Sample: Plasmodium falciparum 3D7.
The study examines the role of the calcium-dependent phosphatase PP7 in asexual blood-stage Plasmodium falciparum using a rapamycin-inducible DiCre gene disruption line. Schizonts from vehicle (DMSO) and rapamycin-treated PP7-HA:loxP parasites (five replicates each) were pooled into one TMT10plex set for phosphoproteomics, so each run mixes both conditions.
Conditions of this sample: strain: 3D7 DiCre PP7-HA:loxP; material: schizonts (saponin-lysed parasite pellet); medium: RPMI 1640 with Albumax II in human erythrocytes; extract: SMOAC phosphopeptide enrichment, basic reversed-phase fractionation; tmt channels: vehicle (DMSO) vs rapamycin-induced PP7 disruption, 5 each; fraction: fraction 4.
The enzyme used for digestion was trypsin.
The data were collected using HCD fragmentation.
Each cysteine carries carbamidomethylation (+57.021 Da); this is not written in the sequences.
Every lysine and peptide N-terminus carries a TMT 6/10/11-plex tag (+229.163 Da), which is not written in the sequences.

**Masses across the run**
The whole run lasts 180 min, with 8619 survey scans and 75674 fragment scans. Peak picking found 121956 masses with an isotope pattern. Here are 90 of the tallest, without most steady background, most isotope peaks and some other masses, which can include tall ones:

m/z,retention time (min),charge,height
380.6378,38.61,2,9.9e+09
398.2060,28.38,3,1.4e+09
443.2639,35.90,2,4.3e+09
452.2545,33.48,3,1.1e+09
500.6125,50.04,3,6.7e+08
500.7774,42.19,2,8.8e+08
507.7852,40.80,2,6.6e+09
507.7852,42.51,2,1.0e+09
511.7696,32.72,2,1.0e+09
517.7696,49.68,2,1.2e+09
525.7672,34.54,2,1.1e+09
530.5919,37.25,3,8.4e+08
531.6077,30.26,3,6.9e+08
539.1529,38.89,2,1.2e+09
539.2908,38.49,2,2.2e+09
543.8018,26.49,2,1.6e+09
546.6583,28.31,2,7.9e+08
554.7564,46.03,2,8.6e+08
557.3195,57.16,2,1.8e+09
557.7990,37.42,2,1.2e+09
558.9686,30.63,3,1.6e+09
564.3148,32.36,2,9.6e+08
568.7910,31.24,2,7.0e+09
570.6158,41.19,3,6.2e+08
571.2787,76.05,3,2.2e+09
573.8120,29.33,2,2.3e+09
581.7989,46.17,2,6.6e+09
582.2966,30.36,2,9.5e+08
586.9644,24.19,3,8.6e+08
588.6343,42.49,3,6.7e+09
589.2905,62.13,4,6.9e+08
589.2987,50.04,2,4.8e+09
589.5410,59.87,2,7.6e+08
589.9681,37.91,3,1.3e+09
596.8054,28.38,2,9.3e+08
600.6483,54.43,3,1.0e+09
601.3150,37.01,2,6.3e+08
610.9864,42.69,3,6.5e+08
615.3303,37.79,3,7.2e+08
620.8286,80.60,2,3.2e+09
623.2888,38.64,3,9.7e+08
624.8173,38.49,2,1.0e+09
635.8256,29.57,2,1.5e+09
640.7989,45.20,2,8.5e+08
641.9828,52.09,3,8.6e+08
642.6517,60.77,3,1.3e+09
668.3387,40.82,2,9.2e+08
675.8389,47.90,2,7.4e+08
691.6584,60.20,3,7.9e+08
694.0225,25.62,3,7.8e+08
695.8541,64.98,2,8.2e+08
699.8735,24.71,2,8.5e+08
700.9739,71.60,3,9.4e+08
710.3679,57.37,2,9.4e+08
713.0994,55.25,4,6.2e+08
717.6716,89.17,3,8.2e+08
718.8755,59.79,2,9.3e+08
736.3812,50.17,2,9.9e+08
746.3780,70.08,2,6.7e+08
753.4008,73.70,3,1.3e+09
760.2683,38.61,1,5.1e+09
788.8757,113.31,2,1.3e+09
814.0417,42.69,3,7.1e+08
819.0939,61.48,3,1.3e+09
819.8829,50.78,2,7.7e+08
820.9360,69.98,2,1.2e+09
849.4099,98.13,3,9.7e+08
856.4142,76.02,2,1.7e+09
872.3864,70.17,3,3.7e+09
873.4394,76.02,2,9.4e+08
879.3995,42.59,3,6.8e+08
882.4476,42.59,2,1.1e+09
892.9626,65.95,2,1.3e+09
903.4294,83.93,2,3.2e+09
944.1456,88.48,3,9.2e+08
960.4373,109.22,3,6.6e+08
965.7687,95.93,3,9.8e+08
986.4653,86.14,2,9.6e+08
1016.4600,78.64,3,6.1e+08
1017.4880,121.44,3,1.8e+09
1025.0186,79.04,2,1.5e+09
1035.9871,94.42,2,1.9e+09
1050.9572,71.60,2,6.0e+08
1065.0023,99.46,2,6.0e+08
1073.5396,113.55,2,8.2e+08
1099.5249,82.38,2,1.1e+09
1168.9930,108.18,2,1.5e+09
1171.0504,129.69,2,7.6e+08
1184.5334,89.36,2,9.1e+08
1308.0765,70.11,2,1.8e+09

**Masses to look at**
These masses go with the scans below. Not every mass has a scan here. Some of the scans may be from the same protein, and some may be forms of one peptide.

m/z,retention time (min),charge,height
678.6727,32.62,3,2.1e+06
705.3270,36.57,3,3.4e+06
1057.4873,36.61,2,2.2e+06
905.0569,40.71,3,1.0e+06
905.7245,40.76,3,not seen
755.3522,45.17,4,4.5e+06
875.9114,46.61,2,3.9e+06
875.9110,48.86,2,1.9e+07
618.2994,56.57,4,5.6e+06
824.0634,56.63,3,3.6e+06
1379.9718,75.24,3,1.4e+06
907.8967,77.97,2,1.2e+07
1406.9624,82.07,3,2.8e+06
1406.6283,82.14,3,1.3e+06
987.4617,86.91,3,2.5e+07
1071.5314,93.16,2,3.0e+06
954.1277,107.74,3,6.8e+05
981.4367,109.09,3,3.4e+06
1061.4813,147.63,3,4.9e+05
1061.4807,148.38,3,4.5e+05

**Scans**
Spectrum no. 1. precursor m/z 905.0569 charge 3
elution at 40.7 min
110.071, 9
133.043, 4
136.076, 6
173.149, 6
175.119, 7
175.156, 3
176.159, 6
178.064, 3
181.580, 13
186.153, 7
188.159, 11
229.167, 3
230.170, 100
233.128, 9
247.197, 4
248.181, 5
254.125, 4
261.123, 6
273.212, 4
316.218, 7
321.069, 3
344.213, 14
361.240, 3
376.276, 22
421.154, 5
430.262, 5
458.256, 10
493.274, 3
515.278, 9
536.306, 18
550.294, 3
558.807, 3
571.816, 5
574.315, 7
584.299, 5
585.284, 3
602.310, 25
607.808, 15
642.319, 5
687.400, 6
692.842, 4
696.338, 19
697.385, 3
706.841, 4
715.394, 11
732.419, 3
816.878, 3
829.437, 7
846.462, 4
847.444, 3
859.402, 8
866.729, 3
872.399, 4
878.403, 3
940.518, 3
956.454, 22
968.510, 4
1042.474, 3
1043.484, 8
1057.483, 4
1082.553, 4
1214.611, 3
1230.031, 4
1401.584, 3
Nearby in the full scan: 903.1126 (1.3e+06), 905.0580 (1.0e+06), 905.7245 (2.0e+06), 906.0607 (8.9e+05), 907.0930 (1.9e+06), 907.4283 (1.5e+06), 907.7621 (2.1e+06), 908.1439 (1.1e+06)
Ranked matches: {"NNGSINRNDS[Phospho]ECSPYCCK": "very strong, 99%"}
Interpreted peaks:
110.071, 9 = none
133.043, 4 = C(cam) immonium
136.076, 6 = Y immonium
173.149, 6 = none
175.119, 7 = none
175.156, 3 = none
176.159, 6 = none
178.064, 3 = none
181.580, 13 = none
186.153, 7 = none
188.159, 11 = none
229.167, 3 = none
230.170, 100 = intact tag
233.128, 9 = int(PY-CO)
247.197, 4 = none
248.181, 5 = none
254.125, 4 = none
261.123, 6 = int(PY)
273.212, 4 = none
316.218, 7 = a1+
321.069, 3 = int(CC)
344.213, 14 = b1+
361.240, 3 = none
376.276, 22 = y1+
421.154, 5 = int(PYC)
430.262, 5 = a2+
458.256, 10 = b2+
493.274, 3 = b7++
515.278, 9 = b3+
536.306, 18 = y2+
550.294, 3 = b8++
558.807, 3 = none
571.816, 5 = none
574.315, 7 = a4+
584.299, 5 = b4-H2O+
585.284, 3 = b4-NH3+
602.310, 25 = b4+
607.808, 15 = b9++
642.319, 5 = b10-H3PO4++
687.400, 6 = a5+
692.842, 4 = none
696.338, 19 = y3+
697.385, 3 = b5-H2O+
706.841, 4 = b11-H3PO4++
715.394, 11 = b5+
732.419, 3 = none
816.878, 3 = none
829.437, 7 = b6+
846.462, 4 = none
847.444, 3 = none
859.402, 8 = y4+
866.729, 3 = none
872.399, 4 = precursor-H3PO4+++
878.403, 3 = none
940.518, 3 = none
956.454, 22 = y5+
968.510, 4 = b7-NH3+
1042.474, 3 = none
1043.484, 8 = y6+
1057.483, 4 = none
1082.553, 4 = b8-NH3+
1214.611, 3 = b9+
1230.031, 4 = none
1401.584, 3 = y9-H3PO4+

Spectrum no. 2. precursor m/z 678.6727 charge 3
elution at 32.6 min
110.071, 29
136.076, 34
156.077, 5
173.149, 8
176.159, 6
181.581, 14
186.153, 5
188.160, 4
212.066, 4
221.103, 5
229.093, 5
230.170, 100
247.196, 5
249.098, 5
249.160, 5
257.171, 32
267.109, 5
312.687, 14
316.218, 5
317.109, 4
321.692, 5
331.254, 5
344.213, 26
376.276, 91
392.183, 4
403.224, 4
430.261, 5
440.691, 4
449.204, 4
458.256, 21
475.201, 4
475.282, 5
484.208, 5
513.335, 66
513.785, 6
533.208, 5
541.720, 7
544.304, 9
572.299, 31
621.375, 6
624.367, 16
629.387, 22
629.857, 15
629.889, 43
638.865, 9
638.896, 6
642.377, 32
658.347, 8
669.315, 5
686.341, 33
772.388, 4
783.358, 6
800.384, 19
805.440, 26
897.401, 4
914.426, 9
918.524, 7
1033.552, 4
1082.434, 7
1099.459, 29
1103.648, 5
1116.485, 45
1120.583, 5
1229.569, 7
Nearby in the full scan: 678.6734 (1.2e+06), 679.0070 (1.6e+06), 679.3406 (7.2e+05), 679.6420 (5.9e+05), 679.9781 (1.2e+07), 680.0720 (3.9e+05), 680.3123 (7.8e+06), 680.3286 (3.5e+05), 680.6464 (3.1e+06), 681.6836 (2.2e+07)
Ranked matches: {"NNNNNNSDLYEHK": "very strong, 99%"}
Interpreted peaks:
110.071, 29 = H immonium
136.076, 34 = Y immonium
156.077, 5 = none
173.149, 8 = none
176.159, 6 = none
181.581, 14 = none
186.153, 5 = none
188.160, 4 = none
212.066, 4 = none
221.103, 5 = none
229.093, 5 = int(NN)
230.170, 100 = intact tag
247.196, 5 = none
249.098, 5 = int(EH-H2O)
249.160, 5 = none
257.171, 32 = y2++
267.109, 5 = int(EH)
312.687, 14 = y3-H2O++
316.218, 5 = a1+
317.109, 4 = int(NSD)
321.692, 5 = y3++
331.254, 5 = none
344.213, 26 = b1+
376.276, 91 = y1+
392.183, 4 = int(DLY)
403.224, 4 = y4++
430.261, 5 = a2+
440.691, 4 = none
449.204, 4 = none
458.256, 21 = b2+
475.201, 4 = none
475.282, 5 = none
484.208, 5 = none
513.335, 66 = y2+
513.785, 6 = none
533.208, 5 = none
541.720, 7 = none
544.304, 9 = a3+
572.299, 31 = b3+
621.375, 6 = none
624.367, 16 = y3-H2O+
629.387, 22 = none
629.857, 15 = none
629.889, 43 = none
638.865, 9 = none
638.896, 6 = none
642.377, 32 = y3+
658.347, 8 = a4+
669.315, 5 = b4-NH3+
686.341, 33 = b4+
772.388, 4 = a5+
783.358, 6 = b5-NH3+
800.384, 19 = b5+
805.440, 26 = y4+
897.401, 4 = b6-NH3+
914.426, 9 = b6+
918.524, 7 = y5+
1033.552, 4 = y6+
1082.434, 7 = none
1099.459, 29 = b8-NH3+
1103.648, 5 = none
1116.485, 45 = b8+
1120.583, 5 = y7+
1229.569, 7 = b9+

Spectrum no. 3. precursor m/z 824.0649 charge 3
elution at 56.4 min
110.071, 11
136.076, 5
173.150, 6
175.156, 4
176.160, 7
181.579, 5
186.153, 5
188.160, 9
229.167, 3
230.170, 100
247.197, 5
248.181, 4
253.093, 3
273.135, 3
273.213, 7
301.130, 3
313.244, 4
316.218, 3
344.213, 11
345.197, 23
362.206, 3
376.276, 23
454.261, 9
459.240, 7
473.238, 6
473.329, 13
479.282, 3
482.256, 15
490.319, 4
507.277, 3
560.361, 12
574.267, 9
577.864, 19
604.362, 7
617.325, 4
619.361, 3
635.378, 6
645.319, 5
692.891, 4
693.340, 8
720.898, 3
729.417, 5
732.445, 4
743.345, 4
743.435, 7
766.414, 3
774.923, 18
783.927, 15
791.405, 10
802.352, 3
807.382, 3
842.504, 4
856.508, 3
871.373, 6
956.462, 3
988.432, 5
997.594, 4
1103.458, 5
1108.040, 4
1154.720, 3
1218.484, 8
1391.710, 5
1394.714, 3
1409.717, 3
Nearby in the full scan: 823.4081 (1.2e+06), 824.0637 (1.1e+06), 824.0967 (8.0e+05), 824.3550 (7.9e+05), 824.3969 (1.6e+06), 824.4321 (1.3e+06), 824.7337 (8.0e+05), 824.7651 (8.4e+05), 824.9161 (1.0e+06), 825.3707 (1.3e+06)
Ranked matches: {"DHYNNDDDIS[Phospho]LVRNNK": "very strong, 99%"}
Interpreted peaks:
110.071, 11 = H immonium
136.076, 5 = Y immonium
173.150, 6 = none
175.156, 4 = none
176.160, 7 = none
181.579, 5 = none
186.153, 5 = none
188.160, 9 = none
229.167, 3 = none
230.170, 100 = intact tag
247.197, 5 = none
248.181, 4 = none
253.093, 3 = none
273.135, 3 = none
273.213, 7 = none
301.130, 3 = none
313.244, 4 = none
316.218, 3 = none
344.213, 11 = none
345.197, 23 = b1+
362.206, 3 = none
376.276, 23 = y1+
454.261, 9 = a2+
459.240, 7 = none
473.238, 6 = none
473.329, 13 = none
479.282, 3 = none
482.256, 15 = b2+
490.319, 4 = y2+
507.277, 3 = none
560.361, 12 = none
574.267, 9 = none
577.864, 19 = y8-H3PO4++
604.362, 7 = y3+
617.325, 4 = a3+
619.361, 3 = none
635.378, 6 = y9-H3PO4++
645.319, 5 = b3+
692.891, 4 = y10-H3PO4++
693.340, 8 = none
720.898, 3 = none
729.417, 5 = none
732.445, 4 = none
743.345, 4 = none
743.435, 7 = y4-NH3+
766.414, 3 = none
774.923, 18 = none
783.927, 15 = none
791.405, 10 = precursor-H3PO4+++
802.352, 3 = none
807.382, 3 = none
842.504, 4 = y5-NH3+
856.508, 3 = none
871.373, 6 = none
956.462, 3 = none
988.432, 5 = b6+
997.594, 4 = none
1103.458, 5 = b7+
1108.040, 4 = none
1154.720, 3 = y8-H3PO4+
1218.484, 8 = b8+
1391.710, 5 = none
1394.714, 3 = none
1409.717, 3 = none

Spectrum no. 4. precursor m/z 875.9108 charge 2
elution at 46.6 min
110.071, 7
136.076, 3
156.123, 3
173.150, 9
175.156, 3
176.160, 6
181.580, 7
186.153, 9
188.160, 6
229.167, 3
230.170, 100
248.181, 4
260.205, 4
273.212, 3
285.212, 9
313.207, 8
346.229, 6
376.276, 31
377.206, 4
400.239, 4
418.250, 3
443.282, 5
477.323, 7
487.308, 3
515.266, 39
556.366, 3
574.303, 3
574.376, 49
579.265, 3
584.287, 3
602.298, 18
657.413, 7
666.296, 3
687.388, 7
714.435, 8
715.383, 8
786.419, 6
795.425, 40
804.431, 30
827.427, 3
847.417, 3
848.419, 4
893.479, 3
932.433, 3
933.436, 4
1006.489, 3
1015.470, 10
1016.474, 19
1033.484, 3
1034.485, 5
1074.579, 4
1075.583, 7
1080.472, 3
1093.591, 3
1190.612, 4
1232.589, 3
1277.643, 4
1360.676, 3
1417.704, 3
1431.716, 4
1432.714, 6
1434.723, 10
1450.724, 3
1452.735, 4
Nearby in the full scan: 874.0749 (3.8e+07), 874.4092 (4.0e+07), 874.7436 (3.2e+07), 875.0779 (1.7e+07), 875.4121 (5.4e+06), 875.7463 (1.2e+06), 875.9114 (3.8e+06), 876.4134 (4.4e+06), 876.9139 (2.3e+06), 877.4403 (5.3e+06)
Ranked matches: {"M[Oxidation]SDSICGT[Phospho]PTK": "very strong, 99%"}
Interpreted peaks:
110.071, 7 = none
136.076, 3 = none
156.123, 3 = none
173.150, 9 = none
175.156, 3 = none
176.160, 6 = none
181.580, 7 = none
186.153, 9 = none
188.160, 6 = none
229.167, 3 = none
230.170, 100 = intact tag
248.181, 4 = none
260.205, 4 = none
273.212, 3 = none
285.212, 9 = none
313.207, 8 = none
346.229, 6 = none
376.276, 31 = y1+
377.206, 4 = b1+
400.239, 4 = b2-CH4SO+
418.250, 3 = none
443.282, 5 = none
477.323, 7 = y2+
487.308, 3 = none
515.266, 39 = b3-CH4SO+
556.366, 3 = y3-H2O+
574.303, 3 = none
574.376, 49 = y3+
579.265, 3 = b3+
584.287, 3 = none
602.298, 18 = b4-CH4SO+
657.413, 7 = y4-H3PO4+
666.296, 3 = b4+
687.388, 7 = none
714.435, 8 = y5-H3PO4+
715.383, 8 = b5-CH4SO+
786.419, 6 = none
795.425, 40 = none
804.431, 30 = none
827.427, 3 = none
847.417, 3 = none
848.419, 4 = none
893.479, 3 = none
932.433, 3 = b7-CH4SO+
933.436, 4 = none
1006.489, 3 = none
1015.470, 10 = none
1016.474, 19 = none
1033.484, 3 = none
1034.485, 5 = none
1074.579, 4 = y8-H3PO4+
1075.583, 7 = none
1080.472, 3 = none
1093.591, 3 = none
1190.612, 4 = none
1232.589, 3 = none
1277.643, 4 = none
1360.676, 3 = none
1417.704, 3 = none
1431.716, 4 = none
1432.714, 6 = none
1434.723, 10 = none
1450.724, 3 = none
1452.735, 4 = none

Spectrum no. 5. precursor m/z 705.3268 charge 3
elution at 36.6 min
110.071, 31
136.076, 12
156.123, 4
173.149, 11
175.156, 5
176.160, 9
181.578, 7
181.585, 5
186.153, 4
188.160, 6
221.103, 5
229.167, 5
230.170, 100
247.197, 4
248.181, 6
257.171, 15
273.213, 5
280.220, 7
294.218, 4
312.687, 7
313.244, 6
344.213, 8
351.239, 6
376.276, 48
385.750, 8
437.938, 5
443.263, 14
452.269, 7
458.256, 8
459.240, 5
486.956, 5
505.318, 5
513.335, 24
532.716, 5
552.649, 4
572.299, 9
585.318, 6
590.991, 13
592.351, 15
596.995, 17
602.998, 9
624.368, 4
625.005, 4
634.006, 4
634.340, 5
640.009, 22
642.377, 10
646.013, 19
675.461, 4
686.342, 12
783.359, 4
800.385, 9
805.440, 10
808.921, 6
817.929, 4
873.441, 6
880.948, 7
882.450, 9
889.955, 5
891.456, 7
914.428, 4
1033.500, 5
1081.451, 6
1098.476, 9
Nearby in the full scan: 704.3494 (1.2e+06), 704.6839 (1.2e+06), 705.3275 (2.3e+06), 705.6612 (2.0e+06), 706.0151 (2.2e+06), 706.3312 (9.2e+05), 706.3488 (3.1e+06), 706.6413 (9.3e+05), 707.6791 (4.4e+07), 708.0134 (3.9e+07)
Relative to scan 2, this peptide measures about 79.96 Da heavier. Shared peaks include scan 2's b4+, b5+, b6+, y1+, y2+, y2++, y3+ and y4+.
Ranked matches: {"NNNNNNS[Phospho]DLYEHK": "very strong, 98%"}
Interpreted peaks:
110.071, 31 = H immonium
136.076, 12 = Y immonium
156.123, 4 = none
173.149, 11 = none
175.156, 5 = none
176.160, 9 = none
181.578, 7 = none
181.585, 5 = none
186.153, 4 = none
188.160, 6 = none
221.103, 5 = none
229.167, 5 = none
230.170, 100 = intact tag
247.197, 4 = none
248.181, 6 = none
257.171, 15 = y2++
273.213, 5 = none
280.220, 7 = none
294.218, 4 = none
312.687, 7 = y3-H2O++
313.244, 6 = none
344.213, 8 = b1+
351.239, 6 = none
376.276, 48 = y1+
385.750, 8 = none
437.938, 5 = none
443.263, 14 = none
452.269, 7 = none
458.256, 8 = b2+
459.240, 5 = none
486.956, 5 = none
505.318, 5 = none
513.335, 24 = y2+
532.716, 5 = none
552.649, 4 = none
572.299, 9 = b3+
585.318, 6 = none
590.991, 13 = none
592.351, 15 = none
596.995, 17 = none
602.998, 9 = none
624.368, 4 = y3-H2O+
625.005, 4 = none
634.006, 4 = none
634.340, 5 = none
640.009, 22 = none
642.377, 10 = y3+
646.013, 19 = none
675.461, 4 = none
686.342, 12 = b4+
783.359, 4 = b5-NH3+
800.385, 9 = b5+
805.440, 10 = y4+
808.921, 6 = none
817.929, 4 = none
873.441, 6 = none
880.948, 7 = none
882.450, 9 = none
889.955, 5 = none
891.456, 7 = none
914.428, 4 = b6+
1033.500, 5 = none
1081.451, 6 = none
1098.476, 9 = b8-H3PO4+

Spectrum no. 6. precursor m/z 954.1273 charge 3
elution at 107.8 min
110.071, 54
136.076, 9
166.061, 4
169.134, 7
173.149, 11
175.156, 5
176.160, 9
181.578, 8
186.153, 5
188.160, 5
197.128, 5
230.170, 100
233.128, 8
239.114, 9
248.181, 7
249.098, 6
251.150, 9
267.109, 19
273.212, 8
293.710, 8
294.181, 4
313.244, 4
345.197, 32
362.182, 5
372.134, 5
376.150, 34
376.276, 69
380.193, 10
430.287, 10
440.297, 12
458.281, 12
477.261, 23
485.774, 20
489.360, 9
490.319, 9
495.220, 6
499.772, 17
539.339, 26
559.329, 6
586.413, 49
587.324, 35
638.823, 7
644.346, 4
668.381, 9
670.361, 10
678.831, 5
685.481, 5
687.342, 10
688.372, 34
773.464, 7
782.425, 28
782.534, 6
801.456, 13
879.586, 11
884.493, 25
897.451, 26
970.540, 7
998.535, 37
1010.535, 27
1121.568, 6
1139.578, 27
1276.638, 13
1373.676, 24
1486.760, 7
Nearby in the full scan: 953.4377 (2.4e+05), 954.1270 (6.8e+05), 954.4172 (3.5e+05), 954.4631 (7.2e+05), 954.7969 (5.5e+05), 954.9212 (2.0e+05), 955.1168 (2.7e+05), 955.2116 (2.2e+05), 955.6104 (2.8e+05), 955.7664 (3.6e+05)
Ranked matches: {"DIETLT[Phospho]NPYDIHEIDNEYK": "very strong, 99%"}
Interpreted peaks:
110.071, 54 = H immonium
136.076, 9 = Y immonium
166.061, 4 = none
169.134, 7 = none
173.149, 11 = none
175.156, 5 = none
176.160, 9 = none
181.578, 8 = none
186.153, 5 = none
188.160, 5 = none
197.128, 5 = none
230.170, 100 = intact tag
233.128, 8 = none
239.114, 9 = int(HE-CO)
248.181, 7 = none
249.098, 6 = int(HE-H2O)
251.150, 9 = int(IH)
267.109, 19 = int(HE)
273.212, 8 = none
293.710, 8 = none
294.181, 4 = none
313.244, 4 = none
345.197, 32 = b1+
362.182, 5 = int(IHE-H2O)
372.134, 5 = none
376.150, 34 = int(PYD)
376.276, 69 = y1+
380.193, 10 = int(IHE)
430.287, 10 = a2+
440.297, 12 = none
458.281, 12 = b2+
477.261, 23 = none
485.774, 20 = none
489.360, 9 = none
490.319, 9 = none
495.220, 6 = int(DIHE)
499.772, 17 = none
539.339, 26 = y2+
559.329, 6 = a3+
586.413, 49 = none
587.324, 35 = b3+
638.823, 7 = y8++
644.346, 4 = none
668.381, 9 = y3+
670.361, 10 = b4-H2O+
678.831, 5 = none
685.481, 5 = none
687.342, 10 = none
688.372, 34 = b4+
773.464, 7 = a5+
782.425, 28 = y4+
782.534, 6 = none
801.456, 13 = b5+
879.586, 11 = none
884.493, 25 = b6-H3PO4+
897.451, 26 = y5+
970.540, 7 = none
998.535, 37 = b7-H3PO4+
1010.535, 27 = y6+
1121.568, 6 = y7-H2O+
1139.578, 27 = y7+
1276.638, 13 = y8+
1373.676, 24 = b10-H3PO4+
1486.760, 7 = b11-H3PO4+

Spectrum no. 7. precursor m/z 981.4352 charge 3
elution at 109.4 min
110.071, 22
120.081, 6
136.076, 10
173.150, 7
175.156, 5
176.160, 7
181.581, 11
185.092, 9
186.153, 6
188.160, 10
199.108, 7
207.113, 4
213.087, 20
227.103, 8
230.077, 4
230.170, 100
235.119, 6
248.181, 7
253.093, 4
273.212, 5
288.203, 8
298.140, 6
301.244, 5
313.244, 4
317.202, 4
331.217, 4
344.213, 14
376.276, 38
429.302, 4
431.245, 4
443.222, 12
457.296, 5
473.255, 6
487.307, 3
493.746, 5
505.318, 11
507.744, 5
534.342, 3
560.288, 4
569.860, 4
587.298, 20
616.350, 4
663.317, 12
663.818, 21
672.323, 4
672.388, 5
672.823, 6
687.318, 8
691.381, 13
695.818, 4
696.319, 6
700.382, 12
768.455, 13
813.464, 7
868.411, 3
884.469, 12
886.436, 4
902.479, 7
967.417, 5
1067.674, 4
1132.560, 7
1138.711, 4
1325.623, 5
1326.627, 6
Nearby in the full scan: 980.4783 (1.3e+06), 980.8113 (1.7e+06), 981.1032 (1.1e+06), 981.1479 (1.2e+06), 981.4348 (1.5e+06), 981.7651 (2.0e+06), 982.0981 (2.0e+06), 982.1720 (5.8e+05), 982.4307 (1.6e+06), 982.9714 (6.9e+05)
Ranked matches: {"NELNINY[Phospho]TNEMSS[Phospho]HNMREK": "very weak, 20%", "NELNINY[Phospho]TNEMS[Phospho]SHNMREK": "very weak, 20%", "NELNINY[Phospho]T[Phospho]NEMSSHNMREK": "very weak, 10%", "NELNINYTNEMS[Phospho]S[Phospho]HNMREK": "very weak, 10%"}
Positional isomers that this scan does not fully resolve.
Interpreted peaks (first sequence):
110.071, 22 = H immonium
120.081, 6 = none
136.076, 10 = Y immonium
173.150, 7 = none
175.156, 5 = none
176.160, 7 = none
181.581, 11 = none
185.092, 9 = none
186.153, 6 = none
188.160, 10 = none
199.108, 7 = none
207.113, 4 = none
213.087, 20 = none
227.103, 8 = none
230.077, 4 = none
230.170, 100 = intact tag
235.119, 6 = none
248.181, 7 = none
253.093, 4 = none
273.212, 5 = none
288.203, 8 = none
298.140, 6 = none
301.244, 5 = none
313.244, 4 = none
317.202, 4 = none
331.217, 4 = y3++
344.213, 14 = b1+
376.276, 38 = y1+
429.302, 4 = none
431.245, 4 = none
443.222, 12 = none
457.296, 5 = none
473.255, 6 = b2+
487.307, 3 = y2-H2O+
493.746, 5 = none
505.318, 11 = y2+
507.744, 5 = none
534.342, 3 = none
560.288, 4 = none
569.860, 4 = none
587.298, 20 = none
616.350, 4 = none
663.317, 12 = none
663.818, 21 = none
672.323, 4 = none
672.388, 5 = a4+
672.823, 6 = none
687.318, 8 = none
691.381, 13 = none
695.818, 4 = none
696.319, 6 = none
700.382, 12 = b4+
768.455, 13 = none
813.464, 7 = b5+
868.411, 3 = none
884.469, 12 = none
886.436, 4 = none
902.479, 7 = none
967.417, 5 = none
1067.674, 4 = none
1132.560, 7 = none
1138.711, 4 = none
1325.623, 5 = none
1326.627, 6 = none

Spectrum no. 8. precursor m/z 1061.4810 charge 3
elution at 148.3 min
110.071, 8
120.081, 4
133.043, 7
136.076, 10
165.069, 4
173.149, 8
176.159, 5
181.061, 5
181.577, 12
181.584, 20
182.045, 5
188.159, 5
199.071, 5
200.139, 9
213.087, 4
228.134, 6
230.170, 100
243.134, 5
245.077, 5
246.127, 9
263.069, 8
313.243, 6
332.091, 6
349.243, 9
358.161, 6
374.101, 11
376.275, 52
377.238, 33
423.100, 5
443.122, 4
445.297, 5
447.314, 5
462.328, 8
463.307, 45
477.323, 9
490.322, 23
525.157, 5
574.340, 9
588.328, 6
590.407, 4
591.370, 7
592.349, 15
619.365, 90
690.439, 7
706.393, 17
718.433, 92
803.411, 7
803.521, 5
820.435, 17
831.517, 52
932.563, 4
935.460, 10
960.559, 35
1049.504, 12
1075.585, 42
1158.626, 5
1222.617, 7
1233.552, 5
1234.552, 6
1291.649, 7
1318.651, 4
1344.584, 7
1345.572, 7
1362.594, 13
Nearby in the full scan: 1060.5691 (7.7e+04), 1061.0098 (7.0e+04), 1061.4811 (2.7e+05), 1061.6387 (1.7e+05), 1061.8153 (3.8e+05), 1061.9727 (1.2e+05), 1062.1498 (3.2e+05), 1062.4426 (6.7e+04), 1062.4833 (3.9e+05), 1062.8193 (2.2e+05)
Ranked matches: {"FIEVLEDM[Oxidation]CLNIES[Phospho]DNDNNESK": "very strong, 99%"}
Interpreted peaks:
110.071, 8 = none
120.081, 4 = F immonium
133.043, 7 = C(cam) immonium
136.076, 10 = none
165.069, 4 = none
173.149, 8 = none
176.159, 5 = none
181.061, 5 = none
181.577, 12 = none
181.584, 20 = none
182.045, 5 = none
188.159, 5 = none
199.071, 5 = none
200.139, 9 = int(LN-CO)
213.087, 4 = none
228.134, 6 = int(LN)
230.170, 100 = intact tag
243.134, 5 = int(IE)
245.077, 5 = int(ED)
246.127, 9 = none
263.069, 8 = int(DM[Oxidation])
313.243, 6 = none
332.091, 6 = none
349.243, 9 = a1+
358.161, 6 = int(LED)
374.101, 11 = none
376.275, 52 = y1+
377.238, 33 = b1+
423.100, 5 = int(DM[Oxidation]C)
443.122, 4 = none
445.297, 5 = y2-H2O+
447.314, 5 = none
462.328, 8 = a2+
463.307, 45 = y2+
477.323, 9 = none
490.322, 23 = b2+
525.157, 5 = int(IES[Phospho]D)
574.340, 9 = y3-H2O+
588.328, 6 = none
590.407, 4 = none
591.370, 7 = a3+
592.349, 15 = y3+
619.365, 90 = b3+
690.439, 7 = a4+
706.393, 17 = y4+
718.433, 92 = b4+
803.411, 7 = y5-NH3+
803.521, 5 = a5+
820.435, 17 = y5+
831.517, 52 = b5+
932.563, 4 = a6+
935.460, 10 = y6+
960.559, 35 = b6+
1049.504, 12 = y7+
1075.585, 42 = b7+
1158.626, 5 = b8-CH4SO+
1222.617, 7 = b8+
1233.552, 5 = y9-H3PO4+
1234.552, 6 = y9-H3PO4+ isotope
1291.649, 7 = none
1318.651, 4 = b9-CH4SO+
1344.584, 7 = none
1345.572, 7 = none
1362.594, 13 = y10-H3PO4+

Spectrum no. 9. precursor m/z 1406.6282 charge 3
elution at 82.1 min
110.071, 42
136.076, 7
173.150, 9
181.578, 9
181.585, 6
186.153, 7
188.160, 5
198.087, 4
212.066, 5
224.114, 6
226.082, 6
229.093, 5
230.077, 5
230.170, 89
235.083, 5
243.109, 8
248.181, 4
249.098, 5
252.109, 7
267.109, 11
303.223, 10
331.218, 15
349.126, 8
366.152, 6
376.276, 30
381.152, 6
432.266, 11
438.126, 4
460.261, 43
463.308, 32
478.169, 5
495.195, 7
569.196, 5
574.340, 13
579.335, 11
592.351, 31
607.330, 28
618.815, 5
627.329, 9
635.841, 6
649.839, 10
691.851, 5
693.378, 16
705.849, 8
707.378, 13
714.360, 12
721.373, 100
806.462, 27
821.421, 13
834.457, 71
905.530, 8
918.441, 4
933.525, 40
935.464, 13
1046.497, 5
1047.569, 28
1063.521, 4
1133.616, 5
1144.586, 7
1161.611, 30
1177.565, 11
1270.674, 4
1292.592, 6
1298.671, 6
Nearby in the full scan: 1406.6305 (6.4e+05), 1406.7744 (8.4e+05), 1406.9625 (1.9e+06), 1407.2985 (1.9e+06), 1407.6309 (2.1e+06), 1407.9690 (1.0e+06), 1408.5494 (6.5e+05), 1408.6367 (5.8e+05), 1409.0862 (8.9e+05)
Ranked matches: {"TEFNLVNNHEINTDQNDNNQVY[Phospho]DNQNNDESK": "weak, 60%", "TEFNLVNNHEINT[Phospho]DQNDNNQVYDNQNNDESK": "very weak, 35%"}
Positional isomers that this scan does not fully resolve.
Interpreted peaks (first sequence):
110.071, 42 = H immonium
136.076, 7 = Y immonium
173.150, 9 = none
181.578, 9 = none
181.585, 6 = none
186.153, 7 = none
188.160, 5 = none
198.087, 4 = none
212.066, 5 = none
224.114, 6 = int(NH-CO)
226.082, 6 = none
229.093, 5 = int(NN)
230.077, 5 = int(ND)
230.170, 89 = intact tag
235.083, 5 = none
243.109, 8 = int(QN)
248.181, 4 = none
249.098, 5 = int(HE-H2O)
252.109, 7 = int(NH)
267.109, 11 = int(HE)
303.223, 10 = a1+
331.218, 15 = b1+
349.126, 8 = none
366.152, 6 = int(NNH)
376.276, 30 = y1+
381.152, 6 = int(NHE)
432.266, 11 = a2+
438.126, 4 = none
460.261, 43 = b2+
463.308, 32 = y2+
478.169, 5 = none
495.195, 7 = int(NNHE)
569.196, 5 = none
574.340, 13 = y3-H2O+
579.335, 11 = a3+
592.351, 31 = y3+
607.330, 28 = b3+
618.815, 5 = none
627.329, 9 = none
635.841, 6 = none
649.839, 10 = b9++
691.851, 5 = none
693.378, 16 = a4+
705.849, 8 = b10-NH3++
707.378, 13 = y4+
714.360, 12 = b10++
721.373, 100 = b4+
806.462, 27 = a5+
821.421, 13 = y5+
834.457, 71 = b5+
905.530, 8 = a6+
918.441, 4 = y6-NH3+
933.525, 40 = b6+
935.464, 13 = y6+
1046.497, 5 = y7-NH3+
1047.569, 28 = b7+
1063.521, 4 = y7+
1133.616, 5 = a8+
1144.586, 7 = b8-NH3+
1161.611, 30 = b8+
1177.565, 11 = y8+
1270.674, 4 = a9+
1292.592, 6 = y9+
1298.671, 6 = b9+

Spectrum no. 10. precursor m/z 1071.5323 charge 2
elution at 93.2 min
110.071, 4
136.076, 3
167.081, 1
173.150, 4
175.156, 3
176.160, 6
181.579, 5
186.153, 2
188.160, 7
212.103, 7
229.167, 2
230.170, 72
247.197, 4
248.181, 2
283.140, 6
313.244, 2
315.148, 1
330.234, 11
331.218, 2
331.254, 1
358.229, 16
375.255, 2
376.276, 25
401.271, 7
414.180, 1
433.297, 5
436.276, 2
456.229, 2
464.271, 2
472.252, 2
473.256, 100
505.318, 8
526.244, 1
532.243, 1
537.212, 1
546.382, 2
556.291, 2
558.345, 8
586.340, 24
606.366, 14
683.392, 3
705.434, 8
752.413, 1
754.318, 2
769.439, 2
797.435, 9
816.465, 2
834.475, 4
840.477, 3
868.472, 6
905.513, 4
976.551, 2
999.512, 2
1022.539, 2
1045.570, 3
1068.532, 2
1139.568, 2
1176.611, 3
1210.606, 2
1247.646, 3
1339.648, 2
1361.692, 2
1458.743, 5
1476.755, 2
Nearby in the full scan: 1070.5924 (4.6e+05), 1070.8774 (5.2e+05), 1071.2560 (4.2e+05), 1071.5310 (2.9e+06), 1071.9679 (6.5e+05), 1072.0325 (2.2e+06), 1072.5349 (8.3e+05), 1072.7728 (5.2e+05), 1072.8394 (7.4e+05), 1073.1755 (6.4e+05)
Ranked matches: {"QDLPNAMS[Phospho]AAEVTEK": "very strong, 99%"}
Interpreted peaks:
110.071, 4 = none
136.076, 3 = none
167.081, 1 = none
173.150, 4 = none
175.156, 3 = none
176.160, 6 = none
181.579, 5 = none
186.153, 2 = none
188.160, 7 = none
212.103, 7 = int(PN)
229.167, 2 = none
230.170, 72 = intact tag
247.197, 4 = none
248.181, 2 = none
283.140, 6 = int(PNA)
313.244, 2 = none
315.148, 1 = none
330.234, 11 = a1+
331.218, 2 = none
331.254, 1 = none
358.229, 16 = b1+
375.255, 2 = none
376.276, 25 = y1+
401.271, 7 = none
414.180, 1 = int(PNAM)
433.297, 5 = none
436.276, 2 = none
456.229, 2 = b2-NH3+
464.271, 2 = none
472.252, 2 = none
473.256, 100 = b2+
505.318, 8 = y2+
526.244, 1 = none
532.243, 1 = none
537.212, 1 = none
546.382, 2 = none
556.291, 2 = none
558.345, 8 = a3+
586.340, 24 = b3+
606.366, 14 = y3+
683.392, 3 = b4+
705.434, 8 = y4+
752.413, 1 = none
754.318, 2 = none
769.439, 2 = a5+
797.435, 9 = b5+
816.465, 2 = y5-H2O+
834.475, 4 = y5+
840.477, 3 = a6+
868.472, 6 = b6+
905.513, 4 = y6+
976.551, 2 = y7+
999.512, 2 = b7+
1022.539, 2 = precursor-H3PO4++
1045.570, 3 = y8-H3PO4+
1068.532, 2 = b8-H3PO4+
1139.568, 2 = b9-H3PO4+
1176.611, 3 = y9-H3PO4+
1210.606, 2 = b10-H3PO4+
1247.646, 3 = y10-H3PO4+
1339.648, 2 = b11-H3PO4+
1361.692, 2 = y11-H3PO4+
1458.743, 5 = y12-H3PO4+
1476.755, 2 = none

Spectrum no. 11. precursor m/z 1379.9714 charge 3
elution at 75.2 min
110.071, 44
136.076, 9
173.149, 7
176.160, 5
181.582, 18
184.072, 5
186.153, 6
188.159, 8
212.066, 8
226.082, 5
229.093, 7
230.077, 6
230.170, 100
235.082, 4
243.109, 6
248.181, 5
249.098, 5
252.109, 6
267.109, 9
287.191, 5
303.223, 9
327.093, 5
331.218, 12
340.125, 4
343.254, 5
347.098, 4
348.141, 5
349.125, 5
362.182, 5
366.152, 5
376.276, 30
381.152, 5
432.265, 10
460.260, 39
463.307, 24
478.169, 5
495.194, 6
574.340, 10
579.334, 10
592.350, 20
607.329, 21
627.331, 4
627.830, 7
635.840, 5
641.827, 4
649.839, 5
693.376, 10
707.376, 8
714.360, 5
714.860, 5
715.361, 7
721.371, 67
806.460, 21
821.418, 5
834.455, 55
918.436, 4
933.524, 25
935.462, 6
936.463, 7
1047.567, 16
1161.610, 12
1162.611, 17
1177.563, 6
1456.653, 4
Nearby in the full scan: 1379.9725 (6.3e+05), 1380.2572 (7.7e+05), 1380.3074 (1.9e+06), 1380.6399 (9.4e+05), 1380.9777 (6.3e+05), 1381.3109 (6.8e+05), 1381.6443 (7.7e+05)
Ranked matches: {"TEFNLVNNHEINTDQNDNNQVYDNQNNDESK": "very strong, 99%"}
Interpreted peaks:
110.071, 44 = H immonium
136.076, 9 = Y immonium
173.149, 7 = none
176.160, 5 = none
181.582, 18 = none
184.072, 5 = none
186.153, 6 = none
188.159, 8 = none
212.066, 8 = none
226.082, 5 = none
229.093, 7 = int(NN)
230.077, 6 = int(ND)
230.170, 100 = intact tag
235.082, 4 = none
243.109, 6 = int(QN)
248.181, 5 = none
249.098, 5 = int(HE-H2O)
252.109, 6 = int(NH)
267.109, 9 = int(HE)
287.191, 5 = none
303.223, 9 = a1+
327.093, 5 = none
331.218, 12 = b1+
340.125, 4 = none
343.254, 5 = none
347.098, 4 = none
348.141, 5 = none
349.125, 5 = none
362.182, 5 = none
366.152, 5 = int(NNH)
376.276, 30 = y1+
381.152, 5 = int(NHE)
432.265, 10 = a2+
460.260, 39 = b2+
463.307, 24 = y2+
478.169, 5 = none
495.194, 6 = int(NNHE)
574.340, 10 = y3-H2O+
579.334, 10 = a3+
592.350, 20 = y3+
607.329, 21 = b3+
627.331, 4 = none
627.830, 7 = none
635.840, 5 = none
641.827, 4 = none
649.839, 5 = b9++
693.376, 10 = a4+
707.376, 8 = y4+
714.360, 5 = b10++
714.860, 5 = b10++ isotope
715.361, 7 = b10++ 2nd isotope
721.371, 67 = b4+
806.460, 21 = a5+
821.418, 5 = y5+
834.455, 55 = b5+
918.436, 4 = y6-NH3+
933.524, 25 = b6+
935.462, 6 = y6+
936.463, 7 = none
1047.567, 16 = b7+
1161.610, 12 = b8+
1162.611, 17 = b8+ isotope
1177.563, 6 = y8+
1456.653, 4 = none

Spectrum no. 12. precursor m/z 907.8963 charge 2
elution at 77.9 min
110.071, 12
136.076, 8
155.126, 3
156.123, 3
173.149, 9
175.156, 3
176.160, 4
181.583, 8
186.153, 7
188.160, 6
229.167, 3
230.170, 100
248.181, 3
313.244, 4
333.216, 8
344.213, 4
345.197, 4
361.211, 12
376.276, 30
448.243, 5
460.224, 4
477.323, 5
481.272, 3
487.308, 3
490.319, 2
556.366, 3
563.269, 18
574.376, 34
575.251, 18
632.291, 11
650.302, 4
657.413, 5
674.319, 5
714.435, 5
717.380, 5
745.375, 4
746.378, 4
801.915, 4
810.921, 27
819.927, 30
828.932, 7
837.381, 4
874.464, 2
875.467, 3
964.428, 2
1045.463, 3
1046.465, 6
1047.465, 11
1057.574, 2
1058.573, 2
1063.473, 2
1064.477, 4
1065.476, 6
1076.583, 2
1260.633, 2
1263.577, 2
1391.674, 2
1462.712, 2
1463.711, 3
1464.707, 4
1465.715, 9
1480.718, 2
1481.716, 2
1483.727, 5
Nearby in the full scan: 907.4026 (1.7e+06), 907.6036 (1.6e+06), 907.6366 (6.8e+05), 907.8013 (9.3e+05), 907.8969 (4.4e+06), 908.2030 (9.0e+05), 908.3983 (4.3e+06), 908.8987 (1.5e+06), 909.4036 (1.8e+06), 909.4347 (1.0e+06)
Relative to scan 4, this peptide measures about 63.97 Da heavier. Shared peaks include that scan's y1+, y2+ and y3+.
Ranked matches: {"MSDS[Phospho]ICGT[Phospho]PTK": "very strong, 99%"}
Interpreted peaks:
110.071, 12 = none
136.076, 8 = none
155.126, 3 = none
156.123, 3 = none
173.149, 9 = none
175.156, 3 = none
176.160, 4 = none
181.583, 8 = none
186.153, 7 = none
188.160, 6 = none
229.167, 3 = none
230.170, 100 = intact tag
248.181, 3 = none
313.244, 4 = none
333.216, 8 = a1+
344.213, 4 = none
345.197, 4 = none
361.211, 12 = b1+
376.276, 30 = y1+
448.243, 5 = b2+
460.224, 4 = none
477.323, 5 = y2+
481.272, 3 = none
487.308, 3 = none
490.319, 2 = none
556.366, 3 = y3-H2O+
563.269, 18 = b3+
574.376, 34 = y3+
575.251, 18 = none
632.291, 11 = b4-H3PO4+
650.302, 4 = none
657.413, 5 = y4-H3PO4+
674.319, 5 = none
714.435, 5 = y5-H3PO4+
717.380, 5 = none
745.375, 4 = b5-H3PO4+
746.378, 4 = none
801.915, 4 = none
810.921, 27 = none
819.927, 30 = none
828.932, 7 = none
837.381, 4 = none
874.464, 2 = y6-H3PO4+
875.467, 3 = none
964.428, 2 = none
1045.463, 3 = none
1046.465, 6 = none
1047.465, 11 = none
1057.574, 2 = none
1058.573, 2 = none
1063.473, 2 = none
1064.477, 4 = none
1065.476, 6 = none
1076.583, 2 = none
1260.633, 2 = none
1263.577, 2 = none
1391.674, 2 = none
1462.712, 2 = none
1463.711, 3 = none
1464.707, 4 = none
1465.715, 9 = none
1480.718, 2 = none
1481.716, 2 = none
1483.727, 5 = none

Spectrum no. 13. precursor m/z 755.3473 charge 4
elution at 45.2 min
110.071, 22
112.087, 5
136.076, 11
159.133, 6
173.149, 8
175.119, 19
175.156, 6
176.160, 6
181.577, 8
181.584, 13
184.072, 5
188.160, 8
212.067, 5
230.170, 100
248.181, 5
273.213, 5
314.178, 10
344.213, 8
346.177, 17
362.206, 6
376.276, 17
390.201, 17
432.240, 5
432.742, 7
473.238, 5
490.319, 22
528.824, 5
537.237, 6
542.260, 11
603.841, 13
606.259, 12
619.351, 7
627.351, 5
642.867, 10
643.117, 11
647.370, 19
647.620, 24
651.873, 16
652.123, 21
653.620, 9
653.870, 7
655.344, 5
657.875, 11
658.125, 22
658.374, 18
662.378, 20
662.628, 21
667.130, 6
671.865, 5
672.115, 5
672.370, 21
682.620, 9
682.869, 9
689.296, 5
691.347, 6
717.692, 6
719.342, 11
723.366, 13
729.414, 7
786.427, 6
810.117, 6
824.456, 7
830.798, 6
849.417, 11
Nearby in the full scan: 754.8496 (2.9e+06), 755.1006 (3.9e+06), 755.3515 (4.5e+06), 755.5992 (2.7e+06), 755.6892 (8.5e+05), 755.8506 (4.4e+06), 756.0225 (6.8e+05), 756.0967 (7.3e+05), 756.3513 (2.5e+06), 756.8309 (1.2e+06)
Ranked matches: no reliable match

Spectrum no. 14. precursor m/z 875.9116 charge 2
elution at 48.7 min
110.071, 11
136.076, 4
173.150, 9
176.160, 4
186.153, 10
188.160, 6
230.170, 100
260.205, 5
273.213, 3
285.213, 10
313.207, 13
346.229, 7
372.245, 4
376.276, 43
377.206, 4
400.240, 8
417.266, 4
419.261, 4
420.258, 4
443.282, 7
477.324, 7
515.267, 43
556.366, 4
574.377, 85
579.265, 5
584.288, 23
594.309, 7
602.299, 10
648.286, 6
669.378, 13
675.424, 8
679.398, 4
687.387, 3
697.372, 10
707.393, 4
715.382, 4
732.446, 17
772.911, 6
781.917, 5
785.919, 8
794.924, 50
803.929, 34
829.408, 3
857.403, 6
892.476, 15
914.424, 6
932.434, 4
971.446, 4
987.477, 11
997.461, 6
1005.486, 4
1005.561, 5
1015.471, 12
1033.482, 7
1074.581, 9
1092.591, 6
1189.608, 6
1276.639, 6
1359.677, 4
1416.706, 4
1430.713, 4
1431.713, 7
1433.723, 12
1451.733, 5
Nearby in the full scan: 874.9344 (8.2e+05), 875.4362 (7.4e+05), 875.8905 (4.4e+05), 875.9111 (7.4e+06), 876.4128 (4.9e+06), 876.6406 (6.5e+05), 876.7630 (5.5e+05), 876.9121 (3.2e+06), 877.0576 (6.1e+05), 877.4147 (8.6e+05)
The same precursor as scan 4, but 2 min later. A modification may sit on another residue here, which would move the fragments between the two sites. Shared peaks include scan 4's b1+, b3+, y1+, y2+ and y3+.
Ranked matches: {"M[Oxidation]SDS[Phospho]ICGTPTK": "strong, 95%"}
Interpreted peaks:
110.071, 11 = none
136.076, 4 = none
173.150, 9 = none
176.160, 4 = none
186.153, 10 = none
188.160, 6 = none
230.170, 100 = intact tag
260.205, 5 = none
273.213, 3 = none
285.213, 10 = none
313.207, 13 = none
346.229, 7 = none
372.245, 4 = none
376.276, 43 = y1+
377.206, 4 = b1+
400.240, 8 = b2-CH4SO+
417.266, 4 = none
419.261, 4 = none
420.258, 4 = none
443.282, 7 = none
477.324, 7 = y2+
515.267, 43 = b3-CH4SO+
556.366, 4 = y3-H2O+
574.377, 85 = y3+
579.265, 5 = b3+
584.288, 23 = none
594.309, 7 = none
602.299, 10 = none
648.286, 6 = b4-H3PO4+
669.378, 13 = none
675.424, 8 = y4+
679.398, 4 = none
687.387, 3 = none
697.372, 10 = none
707.393, 4 = none
715.382, 4 = none
732.446, 17 = y5+
772.911, 6 = none
781.917, 5 = none
785.919, 8 = none
794.924, 50 = none
803.929, 34 = none
829.408, 3 = none
857.403, 6 = none
892.476, 15 = y6+
914.424, 6 = none
932.434, 4 = none
971.446, 4 = none
987.477, 11 = none
997.461, 6 = none
1005.486, 4 = none
1005.561, 5 = y7+
1015.471, 12 = none
1033.482, 7 = none
1074.581, 9 = y8-H3PO4+
1092.591, 6 = none
1189.608, 6 = y9-H3PO4+
1276.639, 6 = y10-H3PO4+
1359.677, 4 = none
1416.706, 4 = none
1430.713, 4 = none
1431.713, 7 = none
1433.723, 12 = none
1451.733, 5 = none

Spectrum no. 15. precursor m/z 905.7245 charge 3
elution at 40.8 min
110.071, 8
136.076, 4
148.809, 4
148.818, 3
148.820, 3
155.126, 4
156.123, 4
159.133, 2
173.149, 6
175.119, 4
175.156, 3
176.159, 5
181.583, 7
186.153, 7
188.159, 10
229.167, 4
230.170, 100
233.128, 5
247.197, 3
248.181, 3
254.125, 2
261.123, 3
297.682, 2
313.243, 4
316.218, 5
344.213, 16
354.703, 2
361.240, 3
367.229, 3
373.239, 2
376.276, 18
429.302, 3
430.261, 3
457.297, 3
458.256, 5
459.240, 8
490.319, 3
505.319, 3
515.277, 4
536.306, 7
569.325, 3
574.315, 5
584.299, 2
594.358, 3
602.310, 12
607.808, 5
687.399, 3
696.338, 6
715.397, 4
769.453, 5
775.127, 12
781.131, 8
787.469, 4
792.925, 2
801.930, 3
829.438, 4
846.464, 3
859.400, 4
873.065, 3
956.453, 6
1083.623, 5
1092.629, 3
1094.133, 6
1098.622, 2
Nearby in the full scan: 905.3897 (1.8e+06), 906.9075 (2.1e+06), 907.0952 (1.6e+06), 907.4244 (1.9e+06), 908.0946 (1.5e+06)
Ranked matches: {"NNGSINRNDSECS[Phospho]PYCCK picked at isotope +2": "strong, 85%", "NNGSINRNDS[Phospho]ECSPYCCK picked at isotope +2": "very weak, 15%"}
Positional isomers that this scan does not fully resolve.
Interpreted peaks (first sequence):
110.071, 8 = none
136.076, 4 = Y immonium
148.809, 4 = none
148.818, 3 = none
148.820, 3 = none
155.126, 4 = none
156.123, 4 = none
159.133, 2 = none
173.149, 6 = none
175.119, 4 = none
175.156, 3 = none
176.159, 5 = none
181.583, 7 = none
186.153, 7 = none
188.159, 10 = none
229.167, 4 = none
230.170, 100 = intact tag
233.128, 5 = none
247.197, 3 = none
248.181, 3 = none
254.125, 2 = none
261.123, 3 = none
297.682, 2 = none
313.243, 4 = none
316.218, 5 = a1+
344.213, 16 = b1+
354.703, 2 = none
361.240, 3 = none
367.229, 3 = none
373.239, 2 = none
376.276, 18 = y1+
429.302, 3 = none
430.261, 3 = a2+
457.297, 3 = none
458.256, 5 = b2+
459.240, 8 = none
490.319, 3 = none
505.319, 3 = none
515.277, 4 = b3+
536.306, 7 = y2+
569.325, 3 = none
574.315, 5 = a4+
584.299, 2 = b4-H2O+
594.358, 3 = none
602.310, 12 = b4+
607.808, 5 = b9++
687.399, 3 = a5+
696.338, 6 = y3+
715.397, 4 = b5+
769.453, 5 = none
775.127, 12 = none
781.131, 8 = none
787.469, 4 = none
792.925, 2 = none
801.930, 3 = none
829.438, 4 = b6+
846.464, 3 = none
859.400, 4 = y4+
873.065, 3 = none
956.453, 6 = y5+
1083.623, 5 = none
1092.629, 3 = none
1094.133, 6 = none
1098.622, 2 = none

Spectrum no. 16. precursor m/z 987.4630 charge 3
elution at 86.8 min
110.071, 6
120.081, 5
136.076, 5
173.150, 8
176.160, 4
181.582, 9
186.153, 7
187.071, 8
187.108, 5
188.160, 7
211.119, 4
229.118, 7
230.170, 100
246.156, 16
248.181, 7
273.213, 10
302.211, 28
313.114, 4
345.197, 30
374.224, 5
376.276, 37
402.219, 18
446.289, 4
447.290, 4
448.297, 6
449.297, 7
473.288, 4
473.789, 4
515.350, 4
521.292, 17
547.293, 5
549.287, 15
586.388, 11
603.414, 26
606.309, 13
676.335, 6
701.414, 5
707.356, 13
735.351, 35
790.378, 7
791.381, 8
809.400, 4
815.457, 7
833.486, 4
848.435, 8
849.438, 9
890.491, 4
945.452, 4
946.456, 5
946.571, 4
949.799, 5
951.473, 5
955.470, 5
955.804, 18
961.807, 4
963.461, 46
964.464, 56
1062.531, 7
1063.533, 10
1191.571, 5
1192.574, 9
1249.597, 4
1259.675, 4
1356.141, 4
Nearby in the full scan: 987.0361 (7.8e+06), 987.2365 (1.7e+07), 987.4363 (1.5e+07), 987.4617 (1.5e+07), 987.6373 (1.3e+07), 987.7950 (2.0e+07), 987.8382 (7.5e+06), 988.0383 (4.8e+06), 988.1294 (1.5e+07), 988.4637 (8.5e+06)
Ranked matches: {"DGFGELDVEGENNS[Phospho]NEINDARK": "very strong, 99%"}
Interpreted peaks:
110.071, 6 = none
120.081, 5 = F immonium
136.076, 5 = none
173.150, 8 = none
176.160, 4 = none
181.582, 9 = none
186.153, 7 = none
187.071, 8 = int(GE)
187.108, 5 = none
188.160, 7 = none
211.119, 4 = none
229.118, 7 = int(LD)
230.170, 100 = intact tag
246.156, 16 = none
248.181, 7 = none
273.213, 10 = none
302.211, 28 = y3++
313.114, 4 = none
345.197, 30 = b1+
374.224, 5 = a2+
376.276, 37 = y1+
402.219, 18 = b2+
446.289, 4 = none
447.290, 4 = none
448.297, 6 = none
449.297, 7 = none
473.288, 4 = y6++
473.789, 4 = y6++ isotope
515.350, 4 = y2-NH3+
521.292, 17 = a3+
547.293, 5 = none
549.287, 15 = b3+
586.388, 11 = y3-NH3+
603.414, 26 = y3+
606.309, 13 = b4+
676.335, 6 = none
701.414, 5 = y4-NH3+
707.356, 13 = a5+
735.351, 35 = b5+
790.378, 7 = none
791.381, 8 = none
809.400, 4 = none
815.457, 7 = y5-NH3+
833.486, 4 = none
848.435, 8 = b6+
849.438, 9 = none
890.491, 4 = none
945.452, 4 = b7-H2O+
946.456, 5 = none
946.571, 4 = none
949.799, 5 = none
951.473, 5 = none
955.470, 5 = none
955.804, 18 = none
961.807, 4 = none
963.461, 46 = b7+
964.464, 56 = none
1062.531, 7 = b8+
1063.533, 10 = none
1191.571, 5 = b9+
1192.574, 9 = none
1249.597, 4 = none
1259.675, 4 = none
1356.141, 4 = none

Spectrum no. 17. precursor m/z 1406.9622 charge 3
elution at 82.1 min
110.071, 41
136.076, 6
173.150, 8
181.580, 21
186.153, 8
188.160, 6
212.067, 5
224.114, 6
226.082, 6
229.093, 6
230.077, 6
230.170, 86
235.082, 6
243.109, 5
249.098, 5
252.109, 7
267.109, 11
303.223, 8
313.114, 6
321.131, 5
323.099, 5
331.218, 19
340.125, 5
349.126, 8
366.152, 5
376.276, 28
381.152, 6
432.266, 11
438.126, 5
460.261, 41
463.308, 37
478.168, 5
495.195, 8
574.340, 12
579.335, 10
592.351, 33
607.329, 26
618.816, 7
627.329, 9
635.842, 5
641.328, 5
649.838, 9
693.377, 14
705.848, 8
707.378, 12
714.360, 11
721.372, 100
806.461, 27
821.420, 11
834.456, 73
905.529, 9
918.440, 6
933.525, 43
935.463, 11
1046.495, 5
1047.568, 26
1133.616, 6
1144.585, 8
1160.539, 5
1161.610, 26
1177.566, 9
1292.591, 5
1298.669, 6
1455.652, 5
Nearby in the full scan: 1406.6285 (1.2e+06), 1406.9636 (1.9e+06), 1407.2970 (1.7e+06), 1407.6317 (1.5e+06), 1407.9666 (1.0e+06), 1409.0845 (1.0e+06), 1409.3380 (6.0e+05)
Ranked matches: {"TEFNLVNNHEINT[Phospho]DQNDNNQVYDNQNNDESK picked at isotope +1": "moderate, 80%", "TEFNLVNNHEINTDQNDNNQVY[Phospho]DNQNNDESK picked at isotope +1": "very weak, 5%", "TEFNLVNNHEIN[Deamidated]T[Phospho]DQNDNNQVYDNQNNDESK": "very weak, 5%"}
Interpreted peaks (first sequence):
110.071, 41 = H immonium
136.076, 6 = Y immonium
173.150, 8 = none
181.580, 21 = none
186.153, 8 = none
188.160, 6 = none
212.067, 5 = none
224.114, 6 = int(NH-CO)
226.082, 6 = none
229.093, 6 = int(NN)
230.077, 6 = int(ND)
230.170, 86 = intact tag
235.082, 6 = none
243.109, 5 = int(QN)
249.098, 5 = int(HE-H2O)
252.109, 7 = int(NH)
267.109, 11 = int(HE)
303.223, 8 = a1+
313.114, 6 = none
321.131, 5 = none
323.099, 5 = none
331.218, 19 = b1+
340.125, 5 = none
349.126, 8 = none
366.152, 5 = int(NNH)
376.276, 28 = y1+
381.152, 6 = int(NHE)
432.266, 11 = a2+
438.126, 5 = none
460.261, 41 = b2+
463.308, 37 = y2+
478.168, 5 = none
495.195, 8 = int(NNHE)
574.340, 12 = y3-H2O+
579.335, 10 = a3+
592.351, 33 = y3+
607.329, 26 = b3+
618.816, 7 = none
627.329, 9 = none
635.842, 5 = none
641.328, 5 = b9-NH3++
649.838, 9 = b9++
693.377, 14 = a4+
705.848, 8 = b10-NH3++
707.378, 12 = y4+
714.360, 11 = b10++
721.372, 100 = b4+
806.461, 27 = a5+
821.420, 11 = y5+
834.456, 73 = b5+
905.529, 9 = a6+
918.440, 6 = none
933.525, 43 = b6+
935.463, 11 = y6+
1046.495, 5 = y7-NH3+
1047.568, 26 = b7+
1133.616, 6 = a8+
1144.585, 8 = b8-NH3+
1160.539, 5 = y8-NH3+
1161.610, 26 = b8+
1177.566, 9 = y8+
1292.591, 5 = y9+
1298.669, 6 = b9+
1455.652, 5 = y10+

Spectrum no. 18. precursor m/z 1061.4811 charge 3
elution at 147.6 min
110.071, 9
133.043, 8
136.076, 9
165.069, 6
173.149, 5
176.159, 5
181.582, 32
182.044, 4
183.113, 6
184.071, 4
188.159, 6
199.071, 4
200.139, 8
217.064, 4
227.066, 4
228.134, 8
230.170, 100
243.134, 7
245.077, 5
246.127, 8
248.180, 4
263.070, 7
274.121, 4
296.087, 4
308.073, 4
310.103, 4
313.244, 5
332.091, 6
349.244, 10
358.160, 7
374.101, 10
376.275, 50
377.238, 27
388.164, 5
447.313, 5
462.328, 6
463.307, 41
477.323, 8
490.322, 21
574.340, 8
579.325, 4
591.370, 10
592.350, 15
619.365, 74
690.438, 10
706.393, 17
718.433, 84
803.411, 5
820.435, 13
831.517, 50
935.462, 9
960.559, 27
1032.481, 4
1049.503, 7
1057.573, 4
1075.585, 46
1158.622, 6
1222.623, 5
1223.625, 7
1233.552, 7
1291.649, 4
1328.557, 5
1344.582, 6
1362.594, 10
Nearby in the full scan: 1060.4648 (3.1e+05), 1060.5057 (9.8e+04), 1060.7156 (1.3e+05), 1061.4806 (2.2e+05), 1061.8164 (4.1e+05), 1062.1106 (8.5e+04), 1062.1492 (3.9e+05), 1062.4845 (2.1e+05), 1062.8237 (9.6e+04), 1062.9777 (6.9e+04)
Same precursor as scan 8. Shared peaks include scan 8's b8+, y1+, y2+, y3+, y4+, y5+, y6+ and y7+.
Ranked matches: {"FIEVLEDM[Oxidation]CLNIES[Phospho]DNDNNESK": "very strong, 99%"}
Interpreted peaks:
110.071, 9 = none
133.043, 8 = C(cam) immonium
136.076, 9 = none
165.069, 6 = none
173.149, 5 = none
176.159, 5 = none
181.582, 32 = none
182.044, 4 = none
183.113, 6 = none
184.071, 4 = none
188.159, 6 = none
199.071, 4 = none
200.139, 8 = int(LN-CO)
217.064, 4 = none
227.066, 4 = int(ED-H2O)
228.134, 8 = int(LN)
230.170, 100 = intact tag
243.134, 7 = int(IE)
245.077, 5 = int(ED)
246.127, 8 = int(CL-CO)
248.180, 4 = none
263.070, 7 = int(DM[Oxidation])
274.121, 4 = int(CL)
296.087, 4 = none
308.073, 4 = int(M[Oxidation]C)
310.103, 4 = none
313.244, 5 = none
332.091, 6 = none
349.244, 10 = a1+
358.160, 7 = int(LED)
374.101, 10 = none
376.275, 50 = y1+
377.238, 27 = b1+
388.164, 5 = int(CLN)
447.313, 5 = none
462.328, 6 = a2+
463.307, 41 = y2+
477.323, 8 = none
490.322, 21 = b2+
574.340, 8 = y3-H2O+
579.325, 4 = none
591.370, 10 = a3+
592.350, 15 = y3+
619.365, 74 = b3+
690.438, 10 = a4+
706.393, 17 = y4+
718.433, 84 = b4+
803.411, 5 = y5-NH3+
820.435, 13 = y5+
831.517, 50 = b5+
935.462, 9 = y6+
960.559, 27 = b6+
1032.481, 4 = y7-NH3+
1049.503, 7 = y7+
1057.573, 4 = b7-H2O+
1075.585, 46 = b7+
1158.622, 6 = b8-CH4SO+
1222.623, 5 = b8+
1223.625, 7 = b8+ isotope
1233.552, 7 = y9-H3PO4+
1291.649, 4 = none
1328.557, 5 = none
1344.582, 6 = none
1362.594, 10 = y10-H3PO4+

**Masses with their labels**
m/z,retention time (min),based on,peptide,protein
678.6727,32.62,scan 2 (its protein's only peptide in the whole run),NNNNNNSDLYEHK,"Actin-like protein, putative (Q8IIW6) (rests on one peptide)"
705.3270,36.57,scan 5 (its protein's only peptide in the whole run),NNNNNNS[Phospho]DLYEHK,"Actin-like protein, putative (Q8IIW6) (rests on one peptide)"
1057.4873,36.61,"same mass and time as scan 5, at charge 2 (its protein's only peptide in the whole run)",NNNNNNS[Phospho]DLYEHK,"Actin-like protein, putative (Q8IIW6) (rests on one peptide)"
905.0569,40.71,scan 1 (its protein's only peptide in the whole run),NNGSINRNDS[Phospho]ECSPYCCK,"Diphthamide biosynthesis protein 2, putative (Q8ILG9) (rests on one peptide)"
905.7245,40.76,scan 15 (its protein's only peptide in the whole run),NNGSINRNDSECS[Phospho]PYCCK picked at isotope +2 (site uncertain),"Diphthamide biosynthesis protein 2, putative (Q8ILG9) (rests on one peptide)"
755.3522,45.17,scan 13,unknown,-
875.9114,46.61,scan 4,M[Oxidation]SDSICGT[Phospho]PTK,Uncharacterized protein (Q8I626)
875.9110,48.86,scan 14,M[Oxidation]SDS[Phospho]ICGTPTK,Uncharacterized protein (Q8I626)
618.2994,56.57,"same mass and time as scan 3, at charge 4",DHYNNDDDIS[Phospho]LVRNNK,"Zinc finger protein, putative (Q8ILC9)"
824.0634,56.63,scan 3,DHYNNDDDIS[Phospho]LVRNNK,"Zinc finger protein, putative (Q8ILC9)"
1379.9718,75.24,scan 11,TEFNLVNNHEINTDQNDNNQVYDNQNNDESK,"Zinc finger protein, putative (Q8ILC9)"
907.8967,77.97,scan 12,MSDS[Phospho]ICGT[Phospho]PTK,Uncharacterized protein (Q8I626)
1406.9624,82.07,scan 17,TEFNLVNNHEINT[Phospho]DQNDNNQVYDNQNNDESK picked at isotope +1 (modification uncertain),"Zinc finger protein, putative (Q8ILC9)"
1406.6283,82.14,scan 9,TEFNLVNNHEINTDQNDNNQVY[Phospho]DNQNNDESK (site uncertain),"Zinc finger protein, putative (Q8ILC9)"
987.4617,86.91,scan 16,DGFGELDVEGENNS[Phospho]NEINDARK,Uncharacterized protein (Q8I626)
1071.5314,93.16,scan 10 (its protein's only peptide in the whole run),QDLPNAMS[Phospho]AAEVTEK,ARF1 (rests on one peptide)
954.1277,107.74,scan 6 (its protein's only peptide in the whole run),DIETLT[Phospho]NPYDIHEIDNEYK,"DNA repair protein RAD14, putative (A0A143ZWE7) (rests on one peptide)"
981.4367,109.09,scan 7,NELNINY[Phospho]TNEMSS[Phospho]HNMREK (only a guess),"Zinc finger protein, putative (Q8ILC9), if the peptide is right"
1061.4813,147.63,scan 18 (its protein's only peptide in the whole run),FIEVLEDM[Oxidation]CLNIES[Phospho]DNDNNESK,"Signal recognition particle subunit SRP72, putative (Q8II00) (rests on one peptide)"
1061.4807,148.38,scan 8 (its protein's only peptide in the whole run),FIEVLEDM[Oxidation]CLNIES[Phospho]DNDNNESK,"Signal recognition particle subunit SRP72, putative (Q8II00) (rests on one peptide)"

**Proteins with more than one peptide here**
- Scans 3, 9, 11 and 17: 2 peptides of Zinc finger protein, putative (PF3D7_1433400, Q8ILC9). These scans cover residues 5184-5214 and 5592-5607 of its 5757 residues. Scan 7 may belong here too.
- Scans 4, 12, 14 and 16: 2 peptides of Uncharacterized protein (PF3D7_1201900, Q8I626). These scans cover residues 73-105 of its 207 residues.